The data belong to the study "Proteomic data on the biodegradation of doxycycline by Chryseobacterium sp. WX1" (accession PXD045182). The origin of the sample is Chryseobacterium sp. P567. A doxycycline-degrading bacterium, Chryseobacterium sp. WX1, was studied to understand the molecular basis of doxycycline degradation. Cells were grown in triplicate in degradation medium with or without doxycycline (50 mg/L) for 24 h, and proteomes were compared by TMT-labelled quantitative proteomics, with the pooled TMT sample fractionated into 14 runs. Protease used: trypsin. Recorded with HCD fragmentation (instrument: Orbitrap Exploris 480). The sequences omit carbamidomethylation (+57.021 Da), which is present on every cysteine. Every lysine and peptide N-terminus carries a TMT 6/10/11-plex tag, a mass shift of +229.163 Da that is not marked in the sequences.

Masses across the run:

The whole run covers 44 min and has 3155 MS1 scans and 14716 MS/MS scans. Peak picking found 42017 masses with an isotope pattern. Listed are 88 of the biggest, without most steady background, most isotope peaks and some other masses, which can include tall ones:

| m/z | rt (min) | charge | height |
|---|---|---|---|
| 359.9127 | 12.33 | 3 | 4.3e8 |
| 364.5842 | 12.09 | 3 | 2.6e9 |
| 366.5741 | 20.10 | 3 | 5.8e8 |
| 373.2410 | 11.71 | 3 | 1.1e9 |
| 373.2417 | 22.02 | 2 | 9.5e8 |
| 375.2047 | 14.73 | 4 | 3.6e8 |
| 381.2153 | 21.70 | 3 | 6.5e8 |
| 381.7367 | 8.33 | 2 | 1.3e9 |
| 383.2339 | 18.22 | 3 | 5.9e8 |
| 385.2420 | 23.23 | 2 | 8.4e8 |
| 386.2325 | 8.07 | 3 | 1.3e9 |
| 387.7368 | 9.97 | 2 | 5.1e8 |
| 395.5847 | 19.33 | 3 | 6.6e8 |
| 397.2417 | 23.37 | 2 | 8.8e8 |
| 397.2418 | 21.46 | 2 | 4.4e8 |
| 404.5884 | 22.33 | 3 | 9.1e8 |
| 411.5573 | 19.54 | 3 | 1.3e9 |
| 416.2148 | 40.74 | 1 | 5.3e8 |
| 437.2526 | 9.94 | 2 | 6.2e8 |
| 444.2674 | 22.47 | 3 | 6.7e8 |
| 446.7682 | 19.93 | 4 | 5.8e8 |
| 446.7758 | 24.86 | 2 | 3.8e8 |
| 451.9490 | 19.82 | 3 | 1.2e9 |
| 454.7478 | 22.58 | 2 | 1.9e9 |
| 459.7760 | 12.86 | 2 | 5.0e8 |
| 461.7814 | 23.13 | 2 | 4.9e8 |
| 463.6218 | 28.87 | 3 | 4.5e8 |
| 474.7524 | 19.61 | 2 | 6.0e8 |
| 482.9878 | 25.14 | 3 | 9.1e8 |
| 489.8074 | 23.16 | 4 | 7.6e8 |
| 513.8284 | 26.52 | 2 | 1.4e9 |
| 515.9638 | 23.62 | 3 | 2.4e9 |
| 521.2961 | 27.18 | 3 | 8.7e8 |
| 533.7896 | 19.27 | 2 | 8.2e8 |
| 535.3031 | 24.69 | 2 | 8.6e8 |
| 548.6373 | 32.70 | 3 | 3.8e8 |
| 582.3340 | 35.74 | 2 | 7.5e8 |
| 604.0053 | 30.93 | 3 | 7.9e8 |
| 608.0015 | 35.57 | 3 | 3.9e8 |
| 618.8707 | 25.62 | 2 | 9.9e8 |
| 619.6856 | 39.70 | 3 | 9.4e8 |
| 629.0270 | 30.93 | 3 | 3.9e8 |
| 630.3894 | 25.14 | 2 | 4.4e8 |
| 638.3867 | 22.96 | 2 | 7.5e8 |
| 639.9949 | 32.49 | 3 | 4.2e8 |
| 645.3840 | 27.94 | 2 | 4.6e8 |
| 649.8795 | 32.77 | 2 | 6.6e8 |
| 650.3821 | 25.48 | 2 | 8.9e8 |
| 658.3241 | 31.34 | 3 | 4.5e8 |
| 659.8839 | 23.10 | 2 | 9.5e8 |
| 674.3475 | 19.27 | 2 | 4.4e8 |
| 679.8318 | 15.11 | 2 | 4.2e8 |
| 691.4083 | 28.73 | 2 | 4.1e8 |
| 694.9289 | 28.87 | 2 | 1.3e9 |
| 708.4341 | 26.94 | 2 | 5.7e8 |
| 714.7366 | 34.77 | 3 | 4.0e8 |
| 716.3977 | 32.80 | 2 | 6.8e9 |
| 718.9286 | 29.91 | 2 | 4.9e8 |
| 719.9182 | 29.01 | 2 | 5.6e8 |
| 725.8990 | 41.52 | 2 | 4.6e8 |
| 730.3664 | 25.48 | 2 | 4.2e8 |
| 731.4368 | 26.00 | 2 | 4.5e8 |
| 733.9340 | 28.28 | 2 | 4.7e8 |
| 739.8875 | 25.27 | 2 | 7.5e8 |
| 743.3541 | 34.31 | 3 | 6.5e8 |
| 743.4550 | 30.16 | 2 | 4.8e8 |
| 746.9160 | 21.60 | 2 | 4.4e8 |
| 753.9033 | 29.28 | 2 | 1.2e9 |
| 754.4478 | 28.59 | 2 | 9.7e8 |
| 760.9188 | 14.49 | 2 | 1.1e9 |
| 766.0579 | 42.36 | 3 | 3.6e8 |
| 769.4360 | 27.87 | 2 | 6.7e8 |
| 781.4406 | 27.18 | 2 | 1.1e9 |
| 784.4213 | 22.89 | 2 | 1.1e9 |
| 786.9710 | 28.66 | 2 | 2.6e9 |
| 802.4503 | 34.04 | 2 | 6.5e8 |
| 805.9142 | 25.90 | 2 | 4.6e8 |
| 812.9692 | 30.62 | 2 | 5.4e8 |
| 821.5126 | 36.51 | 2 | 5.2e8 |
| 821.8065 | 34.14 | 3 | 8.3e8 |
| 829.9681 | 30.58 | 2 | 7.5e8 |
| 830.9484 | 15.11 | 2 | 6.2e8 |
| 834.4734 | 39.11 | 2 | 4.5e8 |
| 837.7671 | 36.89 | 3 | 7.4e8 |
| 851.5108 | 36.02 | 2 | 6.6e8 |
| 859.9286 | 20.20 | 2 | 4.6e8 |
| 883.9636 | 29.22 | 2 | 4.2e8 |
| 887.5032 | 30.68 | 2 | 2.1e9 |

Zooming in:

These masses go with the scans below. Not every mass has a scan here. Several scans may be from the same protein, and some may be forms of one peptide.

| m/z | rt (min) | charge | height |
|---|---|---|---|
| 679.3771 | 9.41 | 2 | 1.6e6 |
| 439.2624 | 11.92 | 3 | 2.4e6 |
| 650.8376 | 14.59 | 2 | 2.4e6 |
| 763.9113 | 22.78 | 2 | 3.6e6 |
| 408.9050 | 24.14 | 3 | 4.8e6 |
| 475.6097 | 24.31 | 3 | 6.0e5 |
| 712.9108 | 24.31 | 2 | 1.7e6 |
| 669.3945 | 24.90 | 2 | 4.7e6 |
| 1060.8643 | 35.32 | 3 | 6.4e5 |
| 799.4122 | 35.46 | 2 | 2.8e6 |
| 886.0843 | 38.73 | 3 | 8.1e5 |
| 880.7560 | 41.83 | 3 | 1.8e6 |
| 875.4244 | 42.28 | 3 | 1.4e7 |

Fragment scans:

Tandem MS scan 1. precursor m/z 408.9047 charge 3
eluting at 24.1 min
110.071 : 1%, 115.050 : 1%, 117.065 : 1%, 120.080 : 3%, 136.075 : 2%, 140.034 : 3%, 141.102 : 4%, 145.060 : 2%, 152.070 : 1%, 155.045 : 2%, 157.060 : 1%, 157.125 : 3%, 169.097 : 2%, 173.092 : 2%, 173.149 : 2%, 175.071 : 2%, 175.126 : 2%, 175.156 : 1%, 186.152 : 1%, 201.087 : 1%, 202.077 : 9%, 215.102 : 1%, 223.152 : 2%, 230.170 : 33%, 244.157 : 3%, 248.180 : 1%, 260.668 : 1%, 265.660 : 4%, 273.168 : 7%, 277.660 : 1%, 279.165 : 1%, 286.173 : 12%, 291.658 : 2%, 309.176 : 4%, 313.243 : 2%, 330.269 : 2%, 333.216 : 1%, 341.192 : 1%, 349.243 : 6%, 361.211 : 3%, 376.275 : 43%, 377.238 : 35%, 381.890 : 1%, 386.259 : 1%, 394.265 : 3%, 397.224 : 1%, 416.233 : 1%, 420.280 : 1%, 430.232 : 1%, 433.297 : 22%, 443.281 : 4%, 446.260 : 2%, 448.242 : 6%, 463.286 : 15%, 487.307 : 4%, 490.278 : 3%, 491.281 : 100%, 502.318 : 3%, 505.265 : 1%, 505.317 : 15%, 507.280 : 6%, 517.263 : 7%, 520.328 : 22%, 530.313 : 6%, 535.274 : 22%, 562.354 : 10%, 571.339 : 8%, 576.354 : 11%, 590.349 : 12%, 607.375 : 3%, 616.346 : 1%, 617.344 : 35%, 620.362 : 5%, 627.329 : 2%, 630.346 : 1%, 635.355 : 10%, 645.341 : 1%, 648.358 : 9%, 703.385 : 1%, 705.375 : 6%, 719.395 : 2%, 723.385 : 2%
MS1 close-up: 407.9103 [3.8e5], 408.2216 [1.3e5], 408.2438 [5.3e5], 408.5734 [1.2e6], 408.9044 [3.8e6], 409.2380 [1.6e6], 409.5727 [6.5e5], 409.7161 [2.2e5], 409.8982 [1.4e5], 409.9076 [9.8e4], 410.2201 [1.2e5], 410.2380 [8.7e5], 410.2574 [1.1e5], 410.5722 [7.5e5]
Best hit: FNVDSGK (85%)
Source protein: prolyl oligopeptidase (EU348_13480, A0A411DP54, Chryseobacterium indologenes)
Fragment annotation: 491.281 b2 | 376.275 y1 | 617.344 y4-H2O | 377.238 b1 | 230.170 tag ion | 433.297 y2 | 520.328 y3 | 463.286 a2 | 590.349 b3 | 562.354 a3 | 635.355 y4 | 349.243 a1 | 705.375 b4 | 309.176 y4-H2O(2+) | 120.080 F immonium | 502.318 y3-H2O | 145.060 int SG | 117.065 int SG-CO | 260.668 y3(2+) | 215.102 int VD

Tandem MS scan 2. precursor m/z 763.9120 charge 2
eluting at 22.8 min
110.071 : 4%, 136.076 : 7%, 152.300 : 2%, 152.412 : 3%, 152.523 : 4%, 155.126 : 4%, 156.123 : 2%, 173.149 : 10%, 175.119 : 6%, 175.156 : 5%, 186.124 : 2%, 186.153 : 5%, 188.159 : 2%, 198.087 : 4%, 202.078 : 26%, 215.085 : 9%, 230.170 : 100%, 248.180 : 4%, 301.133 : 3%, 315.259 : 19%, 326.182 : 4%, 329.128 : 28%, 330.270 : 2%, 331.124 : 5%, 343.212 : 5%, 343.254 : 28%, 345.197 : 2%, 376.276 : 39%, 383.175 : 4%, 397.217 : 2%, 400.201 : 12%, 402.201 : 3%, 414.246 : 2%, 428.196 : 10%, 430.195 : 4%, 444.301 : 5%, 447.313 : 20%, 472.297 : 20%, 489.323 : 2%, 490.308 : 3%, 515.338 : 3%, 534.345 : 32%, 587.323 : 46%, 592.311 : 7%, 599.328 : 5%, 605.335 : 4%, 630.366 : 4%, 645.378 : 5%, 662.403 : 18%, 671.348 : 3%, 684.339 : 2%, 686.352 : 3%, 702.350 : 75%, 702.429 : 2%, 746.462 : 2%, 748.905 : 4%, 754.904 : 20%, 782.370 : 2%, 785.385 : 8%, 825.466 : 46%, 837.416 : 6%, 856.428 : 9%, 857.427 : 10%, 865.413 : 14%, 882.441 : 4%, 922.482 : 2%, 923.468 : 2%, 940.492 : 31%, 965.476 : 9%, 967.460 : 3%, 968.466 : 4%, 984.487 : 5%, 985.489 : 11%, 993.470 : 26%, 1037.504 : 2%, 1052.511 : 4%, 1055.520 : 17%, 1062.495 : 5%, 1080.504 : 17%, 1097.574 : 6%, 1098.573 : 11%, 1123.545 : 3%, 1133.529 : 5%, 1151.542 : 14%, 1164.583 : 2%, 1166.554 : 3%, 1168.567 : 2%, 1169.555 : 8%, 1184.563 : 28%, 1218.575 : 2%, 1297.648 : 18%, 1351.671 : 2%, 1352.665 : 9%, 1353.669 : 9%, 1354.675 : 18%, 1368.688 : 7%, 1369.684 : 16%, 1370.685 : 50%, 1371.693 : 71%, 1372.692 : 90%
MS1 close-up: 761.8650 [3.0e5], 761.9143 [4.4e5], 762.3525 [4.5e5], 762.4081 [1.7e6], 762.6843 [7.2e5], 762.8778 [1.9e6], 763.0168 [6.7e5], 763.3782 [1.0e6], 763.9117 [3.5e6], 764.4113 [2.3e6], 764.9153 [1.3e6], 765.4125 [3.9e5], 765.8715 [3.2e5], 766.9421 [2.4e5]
Best hit: LEDDYQSAK (99%)
Source protein: Damage-inducible protein DinB (EU348_19345, A0A411DS84, Chryseobacterium indologenes)
Fragment annotation: 230.170 tag ion | 702.350 b4 | 825.466 y5 | 587.323 b3 | 376.276 y1 | 534.345 y3 | 940.492 y6 | 343.254 b1 | 1184.563 y8 | 993.470 b6 | 472.297 b2 | 447.313 y2 | 754.904 precursor-H2O(2+) | 315.259 a1 | 662.403 y4 | 1055.520 y7 | 1080.504 b7 | 865.413 b5 | 1151.542 b8 | 965.476 a6 | 136.076 Y immonium | 837.416 a5 | 1133.529 b8-H2O | 444.301 a2 | 1062.495 b7-H2O | 645.378 y4-NH3 | 1052.511 a7 | 1166.554 y8-H2O | 1123.545 a8 | 923.468 y6-NH3 | 684.339 b4-H2O | 922.482 y6-H2O | 1037.504 y7-H2O

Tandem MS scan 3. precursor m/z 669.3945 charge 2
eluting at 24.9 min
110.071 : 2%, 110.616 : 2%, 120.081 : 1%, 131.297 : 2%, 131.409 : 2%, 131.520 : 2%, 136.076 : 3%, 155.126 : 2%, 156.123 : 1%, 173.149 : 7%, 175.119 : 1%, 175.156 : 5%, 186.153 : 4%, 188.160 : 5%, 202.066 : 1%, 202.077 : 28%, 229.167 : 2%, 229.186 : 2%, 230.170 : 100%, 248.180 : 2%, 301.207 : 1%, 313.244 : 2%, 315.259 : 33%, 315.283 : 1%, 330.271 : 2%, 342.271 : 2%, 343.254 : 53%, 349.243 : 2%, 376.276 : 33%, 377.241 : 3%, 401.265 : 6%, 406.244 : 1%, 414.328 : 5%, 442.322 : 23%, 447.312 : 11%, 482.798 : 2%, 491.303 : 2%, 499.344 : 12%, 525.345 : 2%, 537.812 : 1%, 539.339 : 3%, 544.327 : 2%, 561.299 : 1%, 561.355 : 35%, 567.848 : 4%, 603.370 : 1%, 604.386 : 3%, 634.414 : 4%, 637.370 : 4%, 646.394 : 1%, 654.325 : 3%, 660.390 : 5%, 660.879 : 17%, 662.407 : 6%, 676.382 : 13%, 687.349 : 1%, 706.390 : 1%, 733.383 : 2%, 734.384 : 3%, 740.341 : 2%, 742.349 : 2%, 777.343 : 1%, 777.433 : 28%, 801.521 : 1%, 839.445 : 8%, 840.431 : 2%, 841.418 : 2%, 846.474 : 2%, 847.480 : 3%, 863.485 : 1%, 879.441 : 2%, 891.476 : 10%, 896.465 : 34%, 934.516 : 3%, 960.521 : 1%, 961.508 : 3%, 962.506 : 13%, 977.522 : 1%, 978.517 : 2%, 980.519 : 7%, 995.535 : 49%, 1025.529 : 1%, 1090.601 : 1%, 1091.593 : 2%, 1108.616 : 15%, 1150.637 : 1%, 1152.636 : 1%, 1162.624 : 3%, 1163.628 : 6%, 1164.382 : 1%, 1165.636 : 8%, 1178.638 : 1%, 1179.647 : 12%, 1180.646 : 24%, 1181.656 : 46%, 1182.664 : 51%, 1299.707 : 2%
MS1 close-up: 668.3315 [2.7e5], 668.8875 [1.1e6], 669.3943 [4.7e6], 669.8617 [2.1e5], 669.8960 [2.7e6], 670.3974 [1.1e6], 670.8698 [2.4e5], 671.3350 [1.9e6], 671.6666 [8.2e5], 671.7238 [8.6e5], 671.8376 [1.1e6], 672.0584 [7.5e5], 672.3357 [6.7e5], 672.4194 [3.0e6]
Best hit: IVGYDNAK (99%)
Source protein: DUF1579 domain-containing protein (EU348_19245, A0A411DS50, Chryseobacterium indologenes)
Fragment annotation: 230.170 tag ion | 343.254 b1 | 995.535 y7 | 561.355 y3 | 896.465 y6 | 376.276 y1 | 315.259 a1 | 777.433 b5 | 442.322 b2 | 660.879 precursor-NH3(2+) | 962.506 b7 | 676.382 y4 | 499.344 b3 | 447.312 y2 | 891.476 b6 | 839.445 y5 | 662.407 b4 | 660.390 precursor-H2O(2+) | 414.328 a2 | 634.414 a4 | 136.076 Y immonium | 934.516 a7 | 978.517 y7-NH3 | 879.441 y6-NH3 | 544.327 y3-NH3 | 977.522 y7-H2O | 863.485 a6

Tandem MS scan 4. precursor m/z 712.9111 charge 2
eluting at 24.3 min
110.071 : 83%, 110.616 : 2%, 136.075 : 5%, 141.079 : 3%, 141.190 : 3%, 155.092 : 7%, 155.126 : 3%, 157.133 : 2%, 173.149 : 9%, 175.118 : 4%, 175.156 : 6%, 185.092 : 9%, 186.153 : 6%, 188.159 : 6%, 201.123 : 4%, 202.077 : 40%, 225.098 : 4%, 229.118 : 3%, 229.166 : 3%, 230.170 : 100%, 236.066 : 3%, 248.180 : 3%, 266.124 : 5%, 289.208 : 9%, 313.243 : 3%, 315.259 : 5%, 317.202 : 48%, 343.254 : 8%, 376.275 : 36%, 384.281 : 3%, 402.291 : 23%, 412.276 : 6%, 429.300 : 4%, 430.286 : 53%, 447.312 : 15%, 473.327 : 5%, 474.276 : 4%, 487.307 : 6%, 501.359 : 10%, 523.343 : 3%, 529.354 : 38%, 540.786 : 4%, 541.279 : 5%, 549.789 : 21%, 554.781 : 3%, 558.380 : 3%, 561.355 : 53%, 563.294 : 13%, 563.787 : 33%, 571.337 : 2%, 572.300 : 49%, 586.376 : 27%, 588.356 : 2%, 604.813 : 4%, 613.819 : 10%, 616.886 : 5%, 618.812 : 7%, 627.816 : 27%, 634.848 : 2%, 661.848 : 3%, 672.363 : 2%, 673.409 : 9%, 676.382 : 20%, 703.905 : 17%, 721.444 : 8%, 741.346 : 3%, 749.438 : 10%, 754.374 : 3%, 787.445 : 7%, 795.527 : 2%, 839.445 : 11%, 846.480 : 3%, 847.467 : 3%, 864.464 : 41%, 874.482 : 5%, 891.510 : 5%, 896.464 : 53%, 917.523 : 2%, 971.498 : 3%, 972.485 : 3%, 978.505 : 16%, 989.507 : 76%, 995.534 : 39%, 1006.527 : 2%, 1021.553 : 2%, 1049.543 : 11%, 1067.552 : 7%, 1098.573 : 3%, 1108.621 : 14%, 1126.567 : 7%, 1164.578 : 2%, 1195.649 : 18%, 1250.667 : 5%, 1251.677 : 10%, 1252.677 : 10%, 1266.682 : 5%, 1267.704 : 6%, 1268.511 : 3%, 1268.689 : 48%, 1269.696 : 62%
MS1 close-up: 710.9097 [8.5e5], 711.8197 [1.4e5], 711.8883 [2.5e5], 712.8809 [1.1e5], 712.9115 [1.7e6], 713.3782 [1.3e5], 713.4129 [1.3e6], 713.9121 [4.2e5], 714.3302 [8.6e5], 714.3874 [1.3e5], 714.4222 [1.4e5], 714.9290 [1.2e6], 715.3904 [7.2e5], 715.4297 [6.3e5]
Compared with scan 3, this peptide measures about 87.03 Da heavier. Shared peaks include that scan's y1, y2, y3, y4, y5, y6 and y7. Moved by the same mass: scan 3's b1 to 430.286 (b2 here), b2 to 529.354 (b3 here), b3 to 586.376 (b4 here), b4 to 749.438 (b5 here), b5 to 864.464 (b6 here).
Best hit: SIVGYDNAK (99%)
Source protein: DUF1579 domain-containing protein (EU348_19245, A0A411DS50, Chryseobacterium indologenes)
Fragment annotation: 230.170 tag ion | 896.464 y6 | 430.286 b2 | 561.355 y3 | 317.202 b1 | 864.464 b6 | 995.534 y7 | 529.354 b3 | 376.275 y1 | 586.376 b4 | 402.291 a2 | 676.382 y4 | 703.905 precursor-H2O(2+) | 978.505 b7 | 447.312 y2 | 1108.621 y8 | 1049.543 b8 | 839.445 y5 | 749.438 b5 | 501.359 a3 | 289.208 a1 | 721.444 a5 | 412.276 b2-H2O | 136.075 Y immonium | 429.300 y2-H2O | 558.380 a4 | 1021.553 a8

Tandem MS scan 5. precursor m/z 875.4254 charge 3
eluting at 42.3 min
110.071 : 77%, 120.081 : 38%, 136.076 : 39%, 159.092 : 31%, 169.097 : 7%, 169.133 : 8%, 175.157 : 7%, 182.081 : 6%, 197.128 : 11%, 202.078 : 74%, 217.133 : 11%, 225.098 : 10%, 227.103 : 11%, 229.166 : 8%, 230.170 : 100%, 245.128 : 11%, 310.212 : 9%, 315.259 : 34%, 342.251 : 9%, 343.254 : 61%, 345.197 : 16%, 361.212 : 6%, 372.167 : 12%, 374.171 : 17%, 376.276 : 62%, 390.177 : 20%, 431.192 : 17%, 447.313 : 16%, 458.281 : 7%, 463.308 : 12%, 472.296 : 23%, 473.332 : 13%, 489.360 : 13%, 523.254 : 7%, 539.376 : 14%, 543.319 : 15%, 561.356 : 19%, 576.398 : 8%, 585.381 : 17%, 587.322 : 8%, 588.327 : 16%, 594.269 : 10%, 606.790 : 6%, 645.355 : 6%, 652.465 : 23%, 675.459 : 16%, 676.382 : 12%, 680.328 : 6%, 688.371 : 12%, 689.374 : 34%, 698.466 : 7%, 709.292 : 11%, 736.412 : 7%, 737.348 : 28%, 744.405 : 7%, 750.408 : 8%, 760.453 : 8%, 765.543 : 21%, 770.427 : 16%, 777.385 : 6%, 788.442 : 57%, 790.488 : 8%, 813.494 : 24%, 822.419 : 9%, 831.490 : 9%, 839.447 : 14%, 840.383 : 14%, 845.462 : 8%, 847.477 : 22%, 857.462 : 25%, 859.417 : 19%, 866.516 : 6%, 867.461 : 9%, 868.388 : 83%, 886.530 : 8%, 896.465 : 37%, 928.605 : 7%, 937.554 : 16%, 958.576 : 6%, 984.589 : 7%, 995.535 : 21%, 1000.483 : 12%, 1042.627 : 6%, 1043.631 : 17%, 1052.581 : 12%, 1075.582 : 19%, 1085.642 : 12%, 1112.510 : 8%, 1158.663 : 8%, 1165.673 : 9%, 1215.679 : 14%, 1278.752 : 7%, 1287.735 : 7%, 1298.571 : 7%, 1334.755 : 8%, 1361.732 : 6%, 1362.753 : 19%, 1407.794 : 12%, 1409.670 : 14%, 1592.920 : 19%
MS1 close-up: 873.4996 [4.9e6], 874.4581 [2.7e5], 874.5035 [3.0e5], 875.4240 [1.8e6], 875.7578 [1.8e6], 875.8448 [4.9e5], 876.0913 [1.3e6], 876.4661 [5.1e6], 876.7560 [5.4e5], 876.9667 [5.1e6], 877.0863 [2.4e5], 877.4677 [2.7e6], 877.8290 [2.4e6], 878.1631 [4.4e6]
Compared with scan 4, this peptide measures about 1199.45 Da heavier. The peaks in common include that scan's y1, y2, y3, y4, y5, y6 and y7.
Best hit: GDFMGMPFEGMSIVGYDNAK (98%)
Source protein: DUF1579 domain-containing protein (EU348_19245, A0A411DS50, Chryseobacterium indologenes)
Fragment annotation: 230.170 tag ion | 868.388 b6 | 376.276 y1 | 136.076 Y immonium | 120.081 F immonium | 896.465 y6 | 737.348 b5 | 995.535 y7 | 561.356 y3 | 431.192 int PFEG | 374.171 int PFE | 447.313 y2 | 839.447 y5 | 676.382 y4 | 822.419 y5-NH3 | 1112.510 b8 | 1298.571 b10 | 680.328 b4

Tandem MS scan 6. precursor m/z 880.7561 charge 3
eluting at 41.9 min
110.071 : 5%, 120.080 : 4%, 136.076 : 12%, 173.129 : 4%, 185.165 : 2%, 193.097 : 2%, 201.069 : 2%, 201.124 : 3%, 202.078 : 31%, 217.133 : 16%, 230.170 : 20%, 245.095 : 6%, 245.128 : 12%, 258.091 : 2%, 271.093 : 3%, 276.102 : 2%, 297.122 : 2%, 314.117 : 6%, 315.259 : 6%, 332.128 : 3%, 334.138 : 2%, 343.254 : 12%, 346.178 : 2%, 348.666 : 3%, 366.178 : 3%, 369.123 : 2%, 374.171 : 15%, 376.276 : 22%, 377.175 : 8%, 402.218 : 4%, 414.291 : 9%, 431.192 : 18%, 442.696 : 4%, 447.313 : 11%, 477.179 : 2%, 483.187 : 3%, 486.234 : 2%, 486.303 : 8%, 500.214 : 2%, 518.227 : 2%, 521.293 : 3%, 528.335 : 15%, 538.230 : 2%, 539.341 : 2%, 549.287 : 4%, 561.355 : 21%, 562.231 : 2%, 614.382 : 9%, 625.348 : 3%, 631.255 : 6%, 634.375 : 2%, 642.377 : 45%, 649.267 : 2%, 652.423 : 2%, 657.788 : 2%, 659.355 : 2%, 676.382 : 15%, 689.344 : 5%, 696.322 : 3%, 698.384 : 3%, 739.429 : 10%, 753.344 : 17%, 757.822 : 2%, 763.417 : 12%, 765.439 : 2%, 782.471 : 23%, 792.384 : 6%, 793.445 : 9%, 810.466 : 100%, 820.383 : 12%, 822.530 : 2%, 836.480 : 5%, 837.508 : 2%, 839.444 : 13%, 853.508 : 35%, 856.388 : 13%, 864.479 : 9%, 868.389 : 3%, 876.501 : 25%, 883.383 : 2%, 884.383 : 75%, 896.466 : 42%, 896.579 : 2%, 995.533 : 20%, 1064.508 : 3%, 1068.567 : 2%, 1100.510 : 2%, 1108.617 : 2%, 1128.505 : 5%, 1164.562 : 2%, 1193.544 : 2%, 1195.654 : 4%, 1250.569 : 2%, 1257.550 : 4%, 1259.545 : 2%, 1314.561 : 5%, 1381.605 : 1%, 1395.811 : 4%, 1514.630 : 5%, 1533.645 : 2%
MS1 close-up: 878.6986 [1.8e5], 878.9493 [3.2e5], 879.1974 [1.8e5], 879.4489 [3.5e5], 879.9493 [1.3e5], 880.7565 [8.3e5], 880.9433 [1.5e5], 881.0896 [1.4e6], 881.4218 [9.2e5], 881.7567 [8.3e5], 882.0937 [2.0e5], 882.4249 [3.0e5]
Against scan 5, the neutral mass is about 15.99 Da heavier. Shared peaks include scan 5's y1, y2, y3, y4, y5, y6 and y7. Moved by the same mass: scan 5's b4 to 696.322, b5 to 753.344, b6 to 884.383, b8 to 1128.505, b10 to 1314.561.
Best hit: GDFM(+15.99)GMPFEGMSIVGYDNAK (99%)
Source protein: DUF1579 domain-containing protein (EU348_19245, A0A411DS50, Chryseobacterium indologenes)
Fragment annotation: 884.383 b6 | 896.466 y6 | 376.276 y1 | 561.355 y3 | 995.533 y7 | 230.170 tag ion | 431.192 int PFEG | 753.344 b5 | 676.382 y4 | 374.171 int PFE | 839.444 y5 | 856.388 a6 | 136.076 Y immonium | 820.383 b6-CH4SO | 447.313 y2 | 1514.630 b12-H2O | 1128.505 b8 | 1314.561 b10 | 689.344 b5-CH4SO | 549.287 b3 | 120.080 F immonium | 1195.654 y9 | 1257.550 b9 | 402.218 b2 | 696.322 b4 | 1064.508 b8-CH4SO | 521.293 a3 | 258.091 int GMS-H2O | 1100.510 a8 | 1193.544 b9-CH4SO | 649.267 int PFEGMS | 1108.617 y8 | 334.138 int FEG | 659.355 y4-NH3 | 1250.569 b10-CH4SO | 562.231 int PFEGM | 276.102 int GMS | 1381.605 b11-CH4SO

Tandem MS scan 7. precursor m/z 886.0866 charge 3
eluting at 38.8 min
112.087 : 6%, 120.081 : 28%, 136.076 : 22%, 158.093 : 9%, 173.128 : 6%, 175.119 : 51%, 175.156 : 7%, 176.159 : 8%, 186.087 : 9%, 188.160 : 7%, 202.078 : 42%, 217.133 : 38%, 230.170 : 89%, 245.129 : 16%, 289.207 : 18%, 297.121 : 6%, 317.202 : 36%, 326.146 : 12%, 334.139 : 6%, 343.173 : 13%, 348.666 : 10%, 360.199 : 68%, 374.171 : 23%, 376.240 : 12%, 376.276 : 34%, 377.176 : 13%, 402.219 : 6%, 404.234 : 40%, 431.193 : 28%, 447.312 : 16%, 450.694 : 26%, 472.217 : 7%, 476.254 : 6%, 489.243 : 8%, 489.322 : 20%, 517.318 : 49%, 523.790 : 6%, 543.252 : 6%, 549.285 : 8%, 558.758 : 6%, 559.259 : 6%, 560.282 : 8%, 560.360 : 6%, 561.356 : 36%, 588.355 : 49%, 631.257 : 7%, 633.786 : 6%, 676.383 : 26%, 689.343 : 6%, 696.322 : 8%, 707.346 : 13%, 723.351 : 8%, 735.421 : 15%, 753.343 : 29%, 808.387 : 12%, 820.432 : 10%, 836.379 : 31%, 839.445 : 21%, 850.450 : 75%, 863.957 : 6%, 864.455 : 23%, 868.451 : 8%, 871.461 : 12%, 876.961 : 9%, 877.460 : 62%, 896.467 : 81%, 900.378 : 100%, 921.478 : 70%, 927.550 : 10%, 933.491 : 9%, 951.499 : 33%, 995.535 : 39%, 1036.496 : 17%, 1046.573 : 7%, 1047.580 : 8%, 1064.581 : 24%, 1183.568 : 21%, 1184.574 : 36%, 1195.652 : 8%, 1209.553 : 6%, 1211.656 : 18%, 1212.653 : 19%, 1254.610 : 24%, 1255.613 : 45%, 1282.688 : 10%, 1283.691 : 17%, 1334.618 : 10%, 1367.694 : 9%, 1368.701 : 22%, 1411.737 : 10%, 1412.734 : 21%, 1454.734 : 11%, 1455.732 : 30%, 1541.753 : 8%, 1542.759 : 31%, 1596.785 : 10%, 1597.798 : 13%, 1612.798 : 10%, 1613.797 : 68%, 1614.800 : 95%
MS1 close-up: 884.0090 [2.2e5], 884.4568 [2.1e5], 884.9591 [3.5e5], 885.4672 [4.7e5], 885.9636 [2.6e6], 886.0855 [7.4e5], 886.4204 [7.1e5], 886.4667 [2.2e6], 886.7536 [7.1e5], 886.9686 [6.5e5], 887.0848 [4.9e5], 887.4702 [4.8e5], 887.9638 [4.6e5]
Compared with scan 6, the neutral mass is about 15.99 Da heavier. The peaks in common include that scan's y1, y2, y3, y4, y5, y6, y7 and y9. Moved by the same mass: scan 6's b6 to 900.378.
Best hit: GDFM(+15.99)GM(+15.99)PFEGMSIVGYDNAK (99%)
Source protein: DUF1579 domain-containing protein (EU348_19245, A0A411DS50, Chryseobacterium indologenes)
Fragment annotation: 900.378 b6 | 230.170 tag ion | 896.467 y6 | 995.535 y7 | 561.356 y3 | 376.276 y1 | 836.379 b6-CH4SO | 753.343 b5 | 431.193 int PFEG | 120.081 F immonium | 676.383 y4 | 374.171 int PFE | 136.076 Y immonium | 839.445 y5 | 447.312 y2 | 1195.652 y9 | 696.322 b4 | 549.285 b3 | 402.219 b2 | 334.139 int FEG | 689.343 b5-CH4SO

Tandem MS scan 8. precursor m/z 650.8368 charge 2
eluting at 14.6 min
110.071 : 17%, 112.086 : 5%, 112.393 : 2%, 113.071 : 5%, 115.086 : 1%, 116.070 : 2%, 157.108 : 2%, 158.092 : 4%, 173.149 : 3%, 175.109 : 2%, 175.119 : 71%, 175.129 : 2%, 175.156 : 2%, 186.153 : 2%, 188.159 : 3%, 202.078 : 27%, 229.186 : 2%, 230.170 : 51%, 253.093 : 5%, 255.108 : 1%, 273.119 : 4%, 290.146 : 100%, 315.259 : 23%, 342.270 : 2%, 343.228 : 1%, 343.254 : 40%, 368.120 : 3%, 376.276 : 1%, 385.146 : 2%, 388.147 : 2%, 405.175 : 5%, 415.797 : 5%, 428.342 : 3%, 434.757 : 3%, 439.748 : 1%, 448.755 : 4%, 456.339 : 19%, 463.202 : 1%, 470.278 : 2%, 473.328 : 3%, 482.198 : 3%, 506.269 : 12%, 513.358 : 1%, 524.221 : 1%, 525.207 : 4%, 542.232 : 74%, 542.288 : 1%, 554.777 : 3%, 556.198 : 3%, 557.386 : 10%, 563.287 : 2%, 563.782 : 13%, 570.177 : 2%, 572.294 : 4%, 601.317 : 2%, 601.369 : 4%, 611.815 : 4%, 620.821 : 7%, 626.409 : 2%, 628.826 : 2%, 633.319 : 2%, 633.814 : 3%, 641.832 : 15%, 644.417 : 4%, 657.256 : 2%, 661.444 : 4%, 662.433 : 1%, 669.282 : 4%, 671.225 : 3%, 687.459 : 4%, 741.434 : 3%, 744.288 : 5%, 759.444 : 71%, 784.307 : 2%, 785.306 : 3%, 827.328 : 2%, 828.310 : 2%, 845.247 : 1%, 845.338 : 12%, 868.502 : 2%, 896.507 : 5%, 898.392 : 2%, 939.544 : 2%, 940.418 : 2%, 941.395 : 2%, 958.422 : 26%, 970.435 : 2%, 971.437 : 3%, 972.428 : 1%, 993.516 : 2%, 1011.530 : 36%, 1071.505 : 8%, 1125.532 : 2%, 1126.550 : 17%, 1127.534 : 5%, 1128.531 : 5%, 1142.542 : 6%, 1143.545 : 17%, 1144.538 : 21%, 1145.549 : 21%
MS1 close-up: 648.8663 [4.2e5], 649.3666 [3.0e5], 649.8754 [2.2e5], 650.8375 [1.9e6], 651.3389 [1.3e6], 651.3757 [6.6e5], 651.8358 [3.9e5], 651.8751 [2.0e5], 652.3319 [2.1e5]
Best hit: IITSDHDDR (99%)
Source protein: prolyl oligopeptidase (EU348_13480, A0A411DP54, Chryseobacterium indologenes)
Fragment annotation: 290.146 y2 | 542.232 y4 | 759.444 b5 | 175.119 y1 | 230.170 tag ion | 343.254 b1 | 1011.530 b7 | 958.422 y8 | 315.259 a1 | 456.339 b2 | 110.071 H immonium | 1126.550 b8 | 641.832 precursor-H2O(2+) | 563.782 b8(2+) | 506.269 b7(2+) | 845.338 y7 | 557.386 b3 | 253.093 int DH | 744.288 y6 | 112.086 R-NH3 immonium | 405.175 y3 | 896.507 b6 | 644.417 b4 | 525.207 y4-NH3 | 273.119 y2-NH3 | 448.755 b6(2+) | 158.092 y1-NH3 | 428.342 a2 | 741.434 b5-H2O | 554.777 b8-H2O(2+) | 368.120 int DHD | 626.409 b4-H2O | 388.147 y3-NH3 | 993.516 b7-H2O | 941.395 y8-NH3 | 657.256 y5 | 940.418 y8-H2O | 157.108 y1-H2O | 828.310 y7-NH3 | 827.328 y7-H2O | 524.221 y4-H2O | 439.748 b6-H2O(2+)

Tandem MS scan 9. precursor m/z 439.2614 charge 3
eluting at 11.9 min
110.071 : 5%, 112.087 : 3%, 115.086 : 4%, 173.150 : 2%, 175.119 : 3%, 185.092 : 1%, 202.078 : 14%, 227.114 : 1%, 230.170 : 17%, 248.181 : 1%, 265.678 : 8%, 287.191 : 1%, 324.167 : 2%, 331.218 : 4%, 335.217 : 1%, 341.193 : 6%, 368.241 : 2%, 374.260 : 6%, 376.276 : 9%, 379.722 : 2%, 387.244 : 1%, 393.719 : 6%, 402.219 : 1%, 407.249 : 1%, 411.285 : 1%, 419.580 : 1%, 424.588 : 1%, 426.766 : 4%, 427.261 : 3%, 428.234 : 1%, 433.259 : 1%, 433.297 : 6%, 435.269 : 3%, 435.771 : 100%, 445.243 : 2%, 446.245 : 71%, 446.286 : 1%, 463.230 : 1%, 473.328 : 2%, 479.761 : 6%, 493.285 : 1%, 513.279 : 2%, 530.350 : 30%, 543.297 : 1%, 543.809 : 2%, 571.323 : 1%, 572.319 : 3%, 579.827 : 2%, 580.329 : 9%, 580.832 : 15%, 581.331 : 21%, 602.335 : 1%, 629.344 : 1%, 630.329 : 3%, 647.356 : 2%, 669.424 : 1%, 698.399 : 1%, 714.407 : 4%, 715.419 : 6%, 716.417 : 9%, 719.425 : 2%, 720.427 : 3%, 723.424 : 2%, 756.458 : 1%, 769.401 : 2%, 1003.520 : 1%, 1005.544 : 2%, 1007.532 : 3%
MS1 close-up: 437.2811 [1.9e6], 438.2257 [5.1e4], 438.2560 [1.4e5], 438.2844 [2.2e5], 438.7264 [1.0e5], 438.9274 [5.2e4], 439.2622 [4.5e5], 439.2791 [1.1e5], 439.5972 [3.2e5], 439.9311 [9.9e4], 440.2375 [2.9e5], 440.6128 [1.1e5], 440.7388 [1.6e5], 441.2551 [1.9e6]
Best hit: TDPSRPGK (99%)
Source protein: DUF1579 domain-containing protein (EU348_19245, A0A411DS50, Chryseobacterium indologenes)
Fragment annotation: 435.771 y6(2+) | 446.245 b2 | 530.350 y3 | 230.170 tag ion | 376.276 y1 | 265.678 y3(2+) | 341.193 int PSR | 433.297 y2 | 393.719 b5(2+) | 331.218 b1 | 426.766 y6-H2O(2+) | 112.087 R-NH3 immonium | 427.261 y6-NH3(2+) | 630.329 b4 | 769.401 b5-NH3 | 335.217 y4-NH3(2+) | 756.458 y5-NH3 | 428.234 b2-H2O | 185.092 int PS | 669.424 y4-NH3 | 543.297 b3 | 387.244 y5(2+) | 433.259 precursor-H2O(3+) | 493.285 y7(2+) | 602.335 a4

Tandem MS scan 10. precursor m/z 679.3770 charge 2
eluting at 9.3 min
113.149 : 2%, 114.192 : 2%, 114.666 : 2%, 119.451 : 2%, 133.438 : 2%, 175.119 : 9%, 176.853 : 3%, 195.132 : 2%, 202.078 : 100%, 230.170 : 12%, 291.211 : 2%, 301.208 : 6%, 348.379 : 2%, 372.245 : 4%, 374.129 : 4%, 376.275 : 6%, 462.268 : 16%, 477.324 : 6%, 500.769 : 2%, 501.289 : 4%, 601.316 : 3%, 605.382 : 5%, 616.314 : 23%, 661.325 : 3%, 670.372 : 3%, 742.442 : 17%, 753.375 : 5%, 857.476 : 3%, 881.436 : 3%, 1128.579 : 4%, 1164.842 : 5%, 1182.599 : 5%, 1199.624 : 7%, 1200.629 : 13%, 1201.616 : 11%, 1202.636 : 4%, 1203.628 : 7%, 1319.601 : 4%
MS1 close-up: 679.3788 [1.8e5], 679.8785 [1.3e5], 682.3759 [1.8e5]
Best hit: AAEDHQTK (99%)
Source protein: UDP-N-acetylglucosamine--N-acetylmuramyl-(pentapeptide) pyrophosphoryl-undecaprenol N-acetylglucosamine transferase (murG, A0AAD0YXQ0, Chryseobacterium indologenes)
Fragment annotation: 616.314 b4 | 742.442 y4 | 230.170 tag ion | 477.324 y2 | 301.208 b1 | 376.275 y1 | 753.375 b5 | 605.382 y3 | 372.245 b2 | 501.289 b3 | 857.476 y5 | 670.372 precursor-H2O(2+) | 881.436 b6

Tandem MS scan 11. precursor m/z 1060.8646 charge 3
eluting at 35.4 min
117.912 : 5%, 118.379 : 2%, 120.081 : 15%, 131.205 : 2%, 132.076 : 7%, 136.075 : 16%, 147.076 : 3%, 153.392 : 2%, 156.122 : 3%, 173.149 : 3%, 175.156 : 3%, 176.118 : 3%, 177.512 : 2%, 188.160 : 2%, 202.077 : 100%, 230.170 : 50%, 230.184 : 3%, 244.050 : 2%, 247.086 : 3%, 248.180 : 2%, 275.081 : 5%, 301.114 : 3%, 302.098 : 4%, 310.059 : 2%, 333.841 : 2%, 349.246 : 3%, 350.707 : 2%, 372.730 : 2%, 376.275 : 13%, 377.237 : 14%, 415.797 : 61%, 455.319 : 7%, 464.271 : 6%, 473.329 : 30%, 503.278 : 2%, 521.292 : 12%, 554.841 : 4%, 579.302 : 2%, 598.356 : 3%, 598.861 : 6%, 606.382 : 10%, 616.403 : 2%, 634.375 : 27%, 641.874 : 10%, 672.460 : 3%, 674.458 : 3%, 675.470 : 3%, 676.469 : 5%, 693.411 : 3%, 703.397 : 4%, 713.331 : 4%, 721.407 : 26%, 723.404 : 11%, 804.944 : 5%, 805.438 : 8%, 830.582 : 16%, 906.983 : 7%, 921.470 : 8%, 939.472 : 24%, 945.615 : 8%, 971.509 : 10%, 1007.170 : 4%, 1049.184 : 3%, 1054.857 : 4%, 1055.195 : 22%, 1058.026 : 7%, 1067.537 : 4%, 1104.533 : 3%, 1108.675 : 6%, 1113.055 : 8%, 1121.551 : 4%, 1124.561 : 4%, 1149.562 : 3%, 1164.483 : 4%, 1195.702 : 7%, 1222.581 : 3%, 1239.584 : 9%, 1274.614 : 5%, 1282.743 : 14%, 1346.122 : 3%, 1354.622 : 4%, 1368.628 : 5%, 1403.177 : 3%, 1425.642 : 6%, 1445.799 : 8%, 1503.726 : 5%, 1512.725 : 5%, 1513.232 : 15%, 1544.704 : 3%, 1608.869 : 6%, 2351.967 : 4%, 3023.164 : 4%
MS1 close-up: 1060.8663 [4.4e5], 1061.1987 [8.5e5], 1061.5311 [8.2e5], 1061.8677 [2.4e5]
Best hit: FSGISW(+31.99)QGDEGFYYSSYDKPK (90%)
Source protein: a variant or close relative of prolyl oligopeptidase (EU348_13480, A0A411DP54, Chryseobacterium indologenes)
Fragment annotation: 415.797 y3(2+) | 230.170 tag ion | 473.329 y2 | 634.375 b4 | 721.407 b5 | 939.472 b6 | 1055.195 precursor-NH3(3+) | 136.075 Y immonium | 830.582 y3 | 120.081 F immonium | 1282.743 y7 | 377.237 b1 | 376.275 y1 | 521.292 b3 | 723.404 y8(2+) | 971.509 y12(2+) | 606.382 a4 | 641.874 y7(2+) | 1239.584 b9 | 945.615 y4 | 805.438 y9(2+) isotope | 921.470 b6-H2O | 1113.055 y15-NH3(2+) | 1445.799 y8 | 1195.702 y6 | 455.319 y2-H2O | 906.983 y11(2+) | 1425.642 b11 | 1108.675 y5 | 1608.869 y9 | 464.271 b2 | 1368.628 b10 | 804.944 y9(2+) | 1067.537 b7 | 1054.857 precursor-H2O(3+) | 1354.622 b19(2+) | 302.098 int GDE | 703.397 b5-H2O | 1121.551 y15(2+) | 554.841 y5(2+) | 1124.561 b8 | 598.356 y6(2+) | 693.411 a5 | 301.114 int QGD | 349.246 a1 | 1346.122 b19-NH3(2+) | 503.278 b3-H2O

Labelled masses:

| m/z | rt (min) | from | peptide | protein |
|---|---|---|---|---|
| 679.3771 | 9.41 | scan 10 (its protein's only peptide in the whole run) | AAEDHQTK | murG (rests on one peptide) |
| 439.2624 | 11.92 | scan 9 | TDPSRPGK | DUF1579 domain-containing protein (A0A411DS50) |
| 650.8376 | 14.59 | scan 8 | IITSDHDDR | prolyl oligopeptidase (A0A411DP54) |
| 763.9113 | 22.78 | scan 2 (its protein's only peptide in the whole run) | LEDDYQSAK | Damage-inducible protein DinB (A0A411DS84) (rests on one peptide) |
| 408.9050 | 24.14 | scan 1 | FNVDSGK | prolyl oligopeptidase (A0A411DP54) |
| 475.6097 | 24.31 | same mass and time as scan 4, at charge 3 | SIVGYDNAK | DUF1579 domain-containing protein (A0A411DS50) |
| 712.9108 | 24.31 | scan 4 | SIVGYDNAK | DUF1579 domain-containing protein (A0A411DS50) |
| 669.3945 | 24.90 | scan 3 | IVGYDNAK | DUF1579 domain-containing protein (A0A411DS50) |
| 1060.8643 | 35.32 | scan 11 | FSGISW(+31.99)QGDEGFYYSSYDKPK | a variant or close relative of prolyl oligopeptidase (A0A411DP54) |
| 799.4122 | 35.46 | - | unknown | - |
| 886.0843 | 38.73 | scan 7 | GDFM(+15.99)GM(+15.99)PFEGMSIVGYDNAK | DUF1579 domain-containing protein (A0A411DS50) |
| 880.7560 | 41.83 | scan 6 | GDFM(+15.99)GMPFEGMSIVGYDNAK | DUF1579 domain-containing protein (A0A411DS50) |
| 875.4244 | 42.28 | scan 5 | GDFMGMPFEGMSIVGYDNAK | DUF1579 domain-containing protein (A0A411DS50) |

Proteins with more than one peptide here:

- Scans 1, 8 and 11: 3 peptides of prolyl oligopeptidase (EU348_13480, A0A411DP54, Chryseobacterium indologenes) or of its close relatives.
- Scans 3, 4, 5, 6, 7 and 9: 4 peptides of DUF1579 domain-containing protein (EU348_19245, A0A411DS50, Chryseobacterium indologenes). These scans cover residues 109-128 and 164-171 of its 213 residues.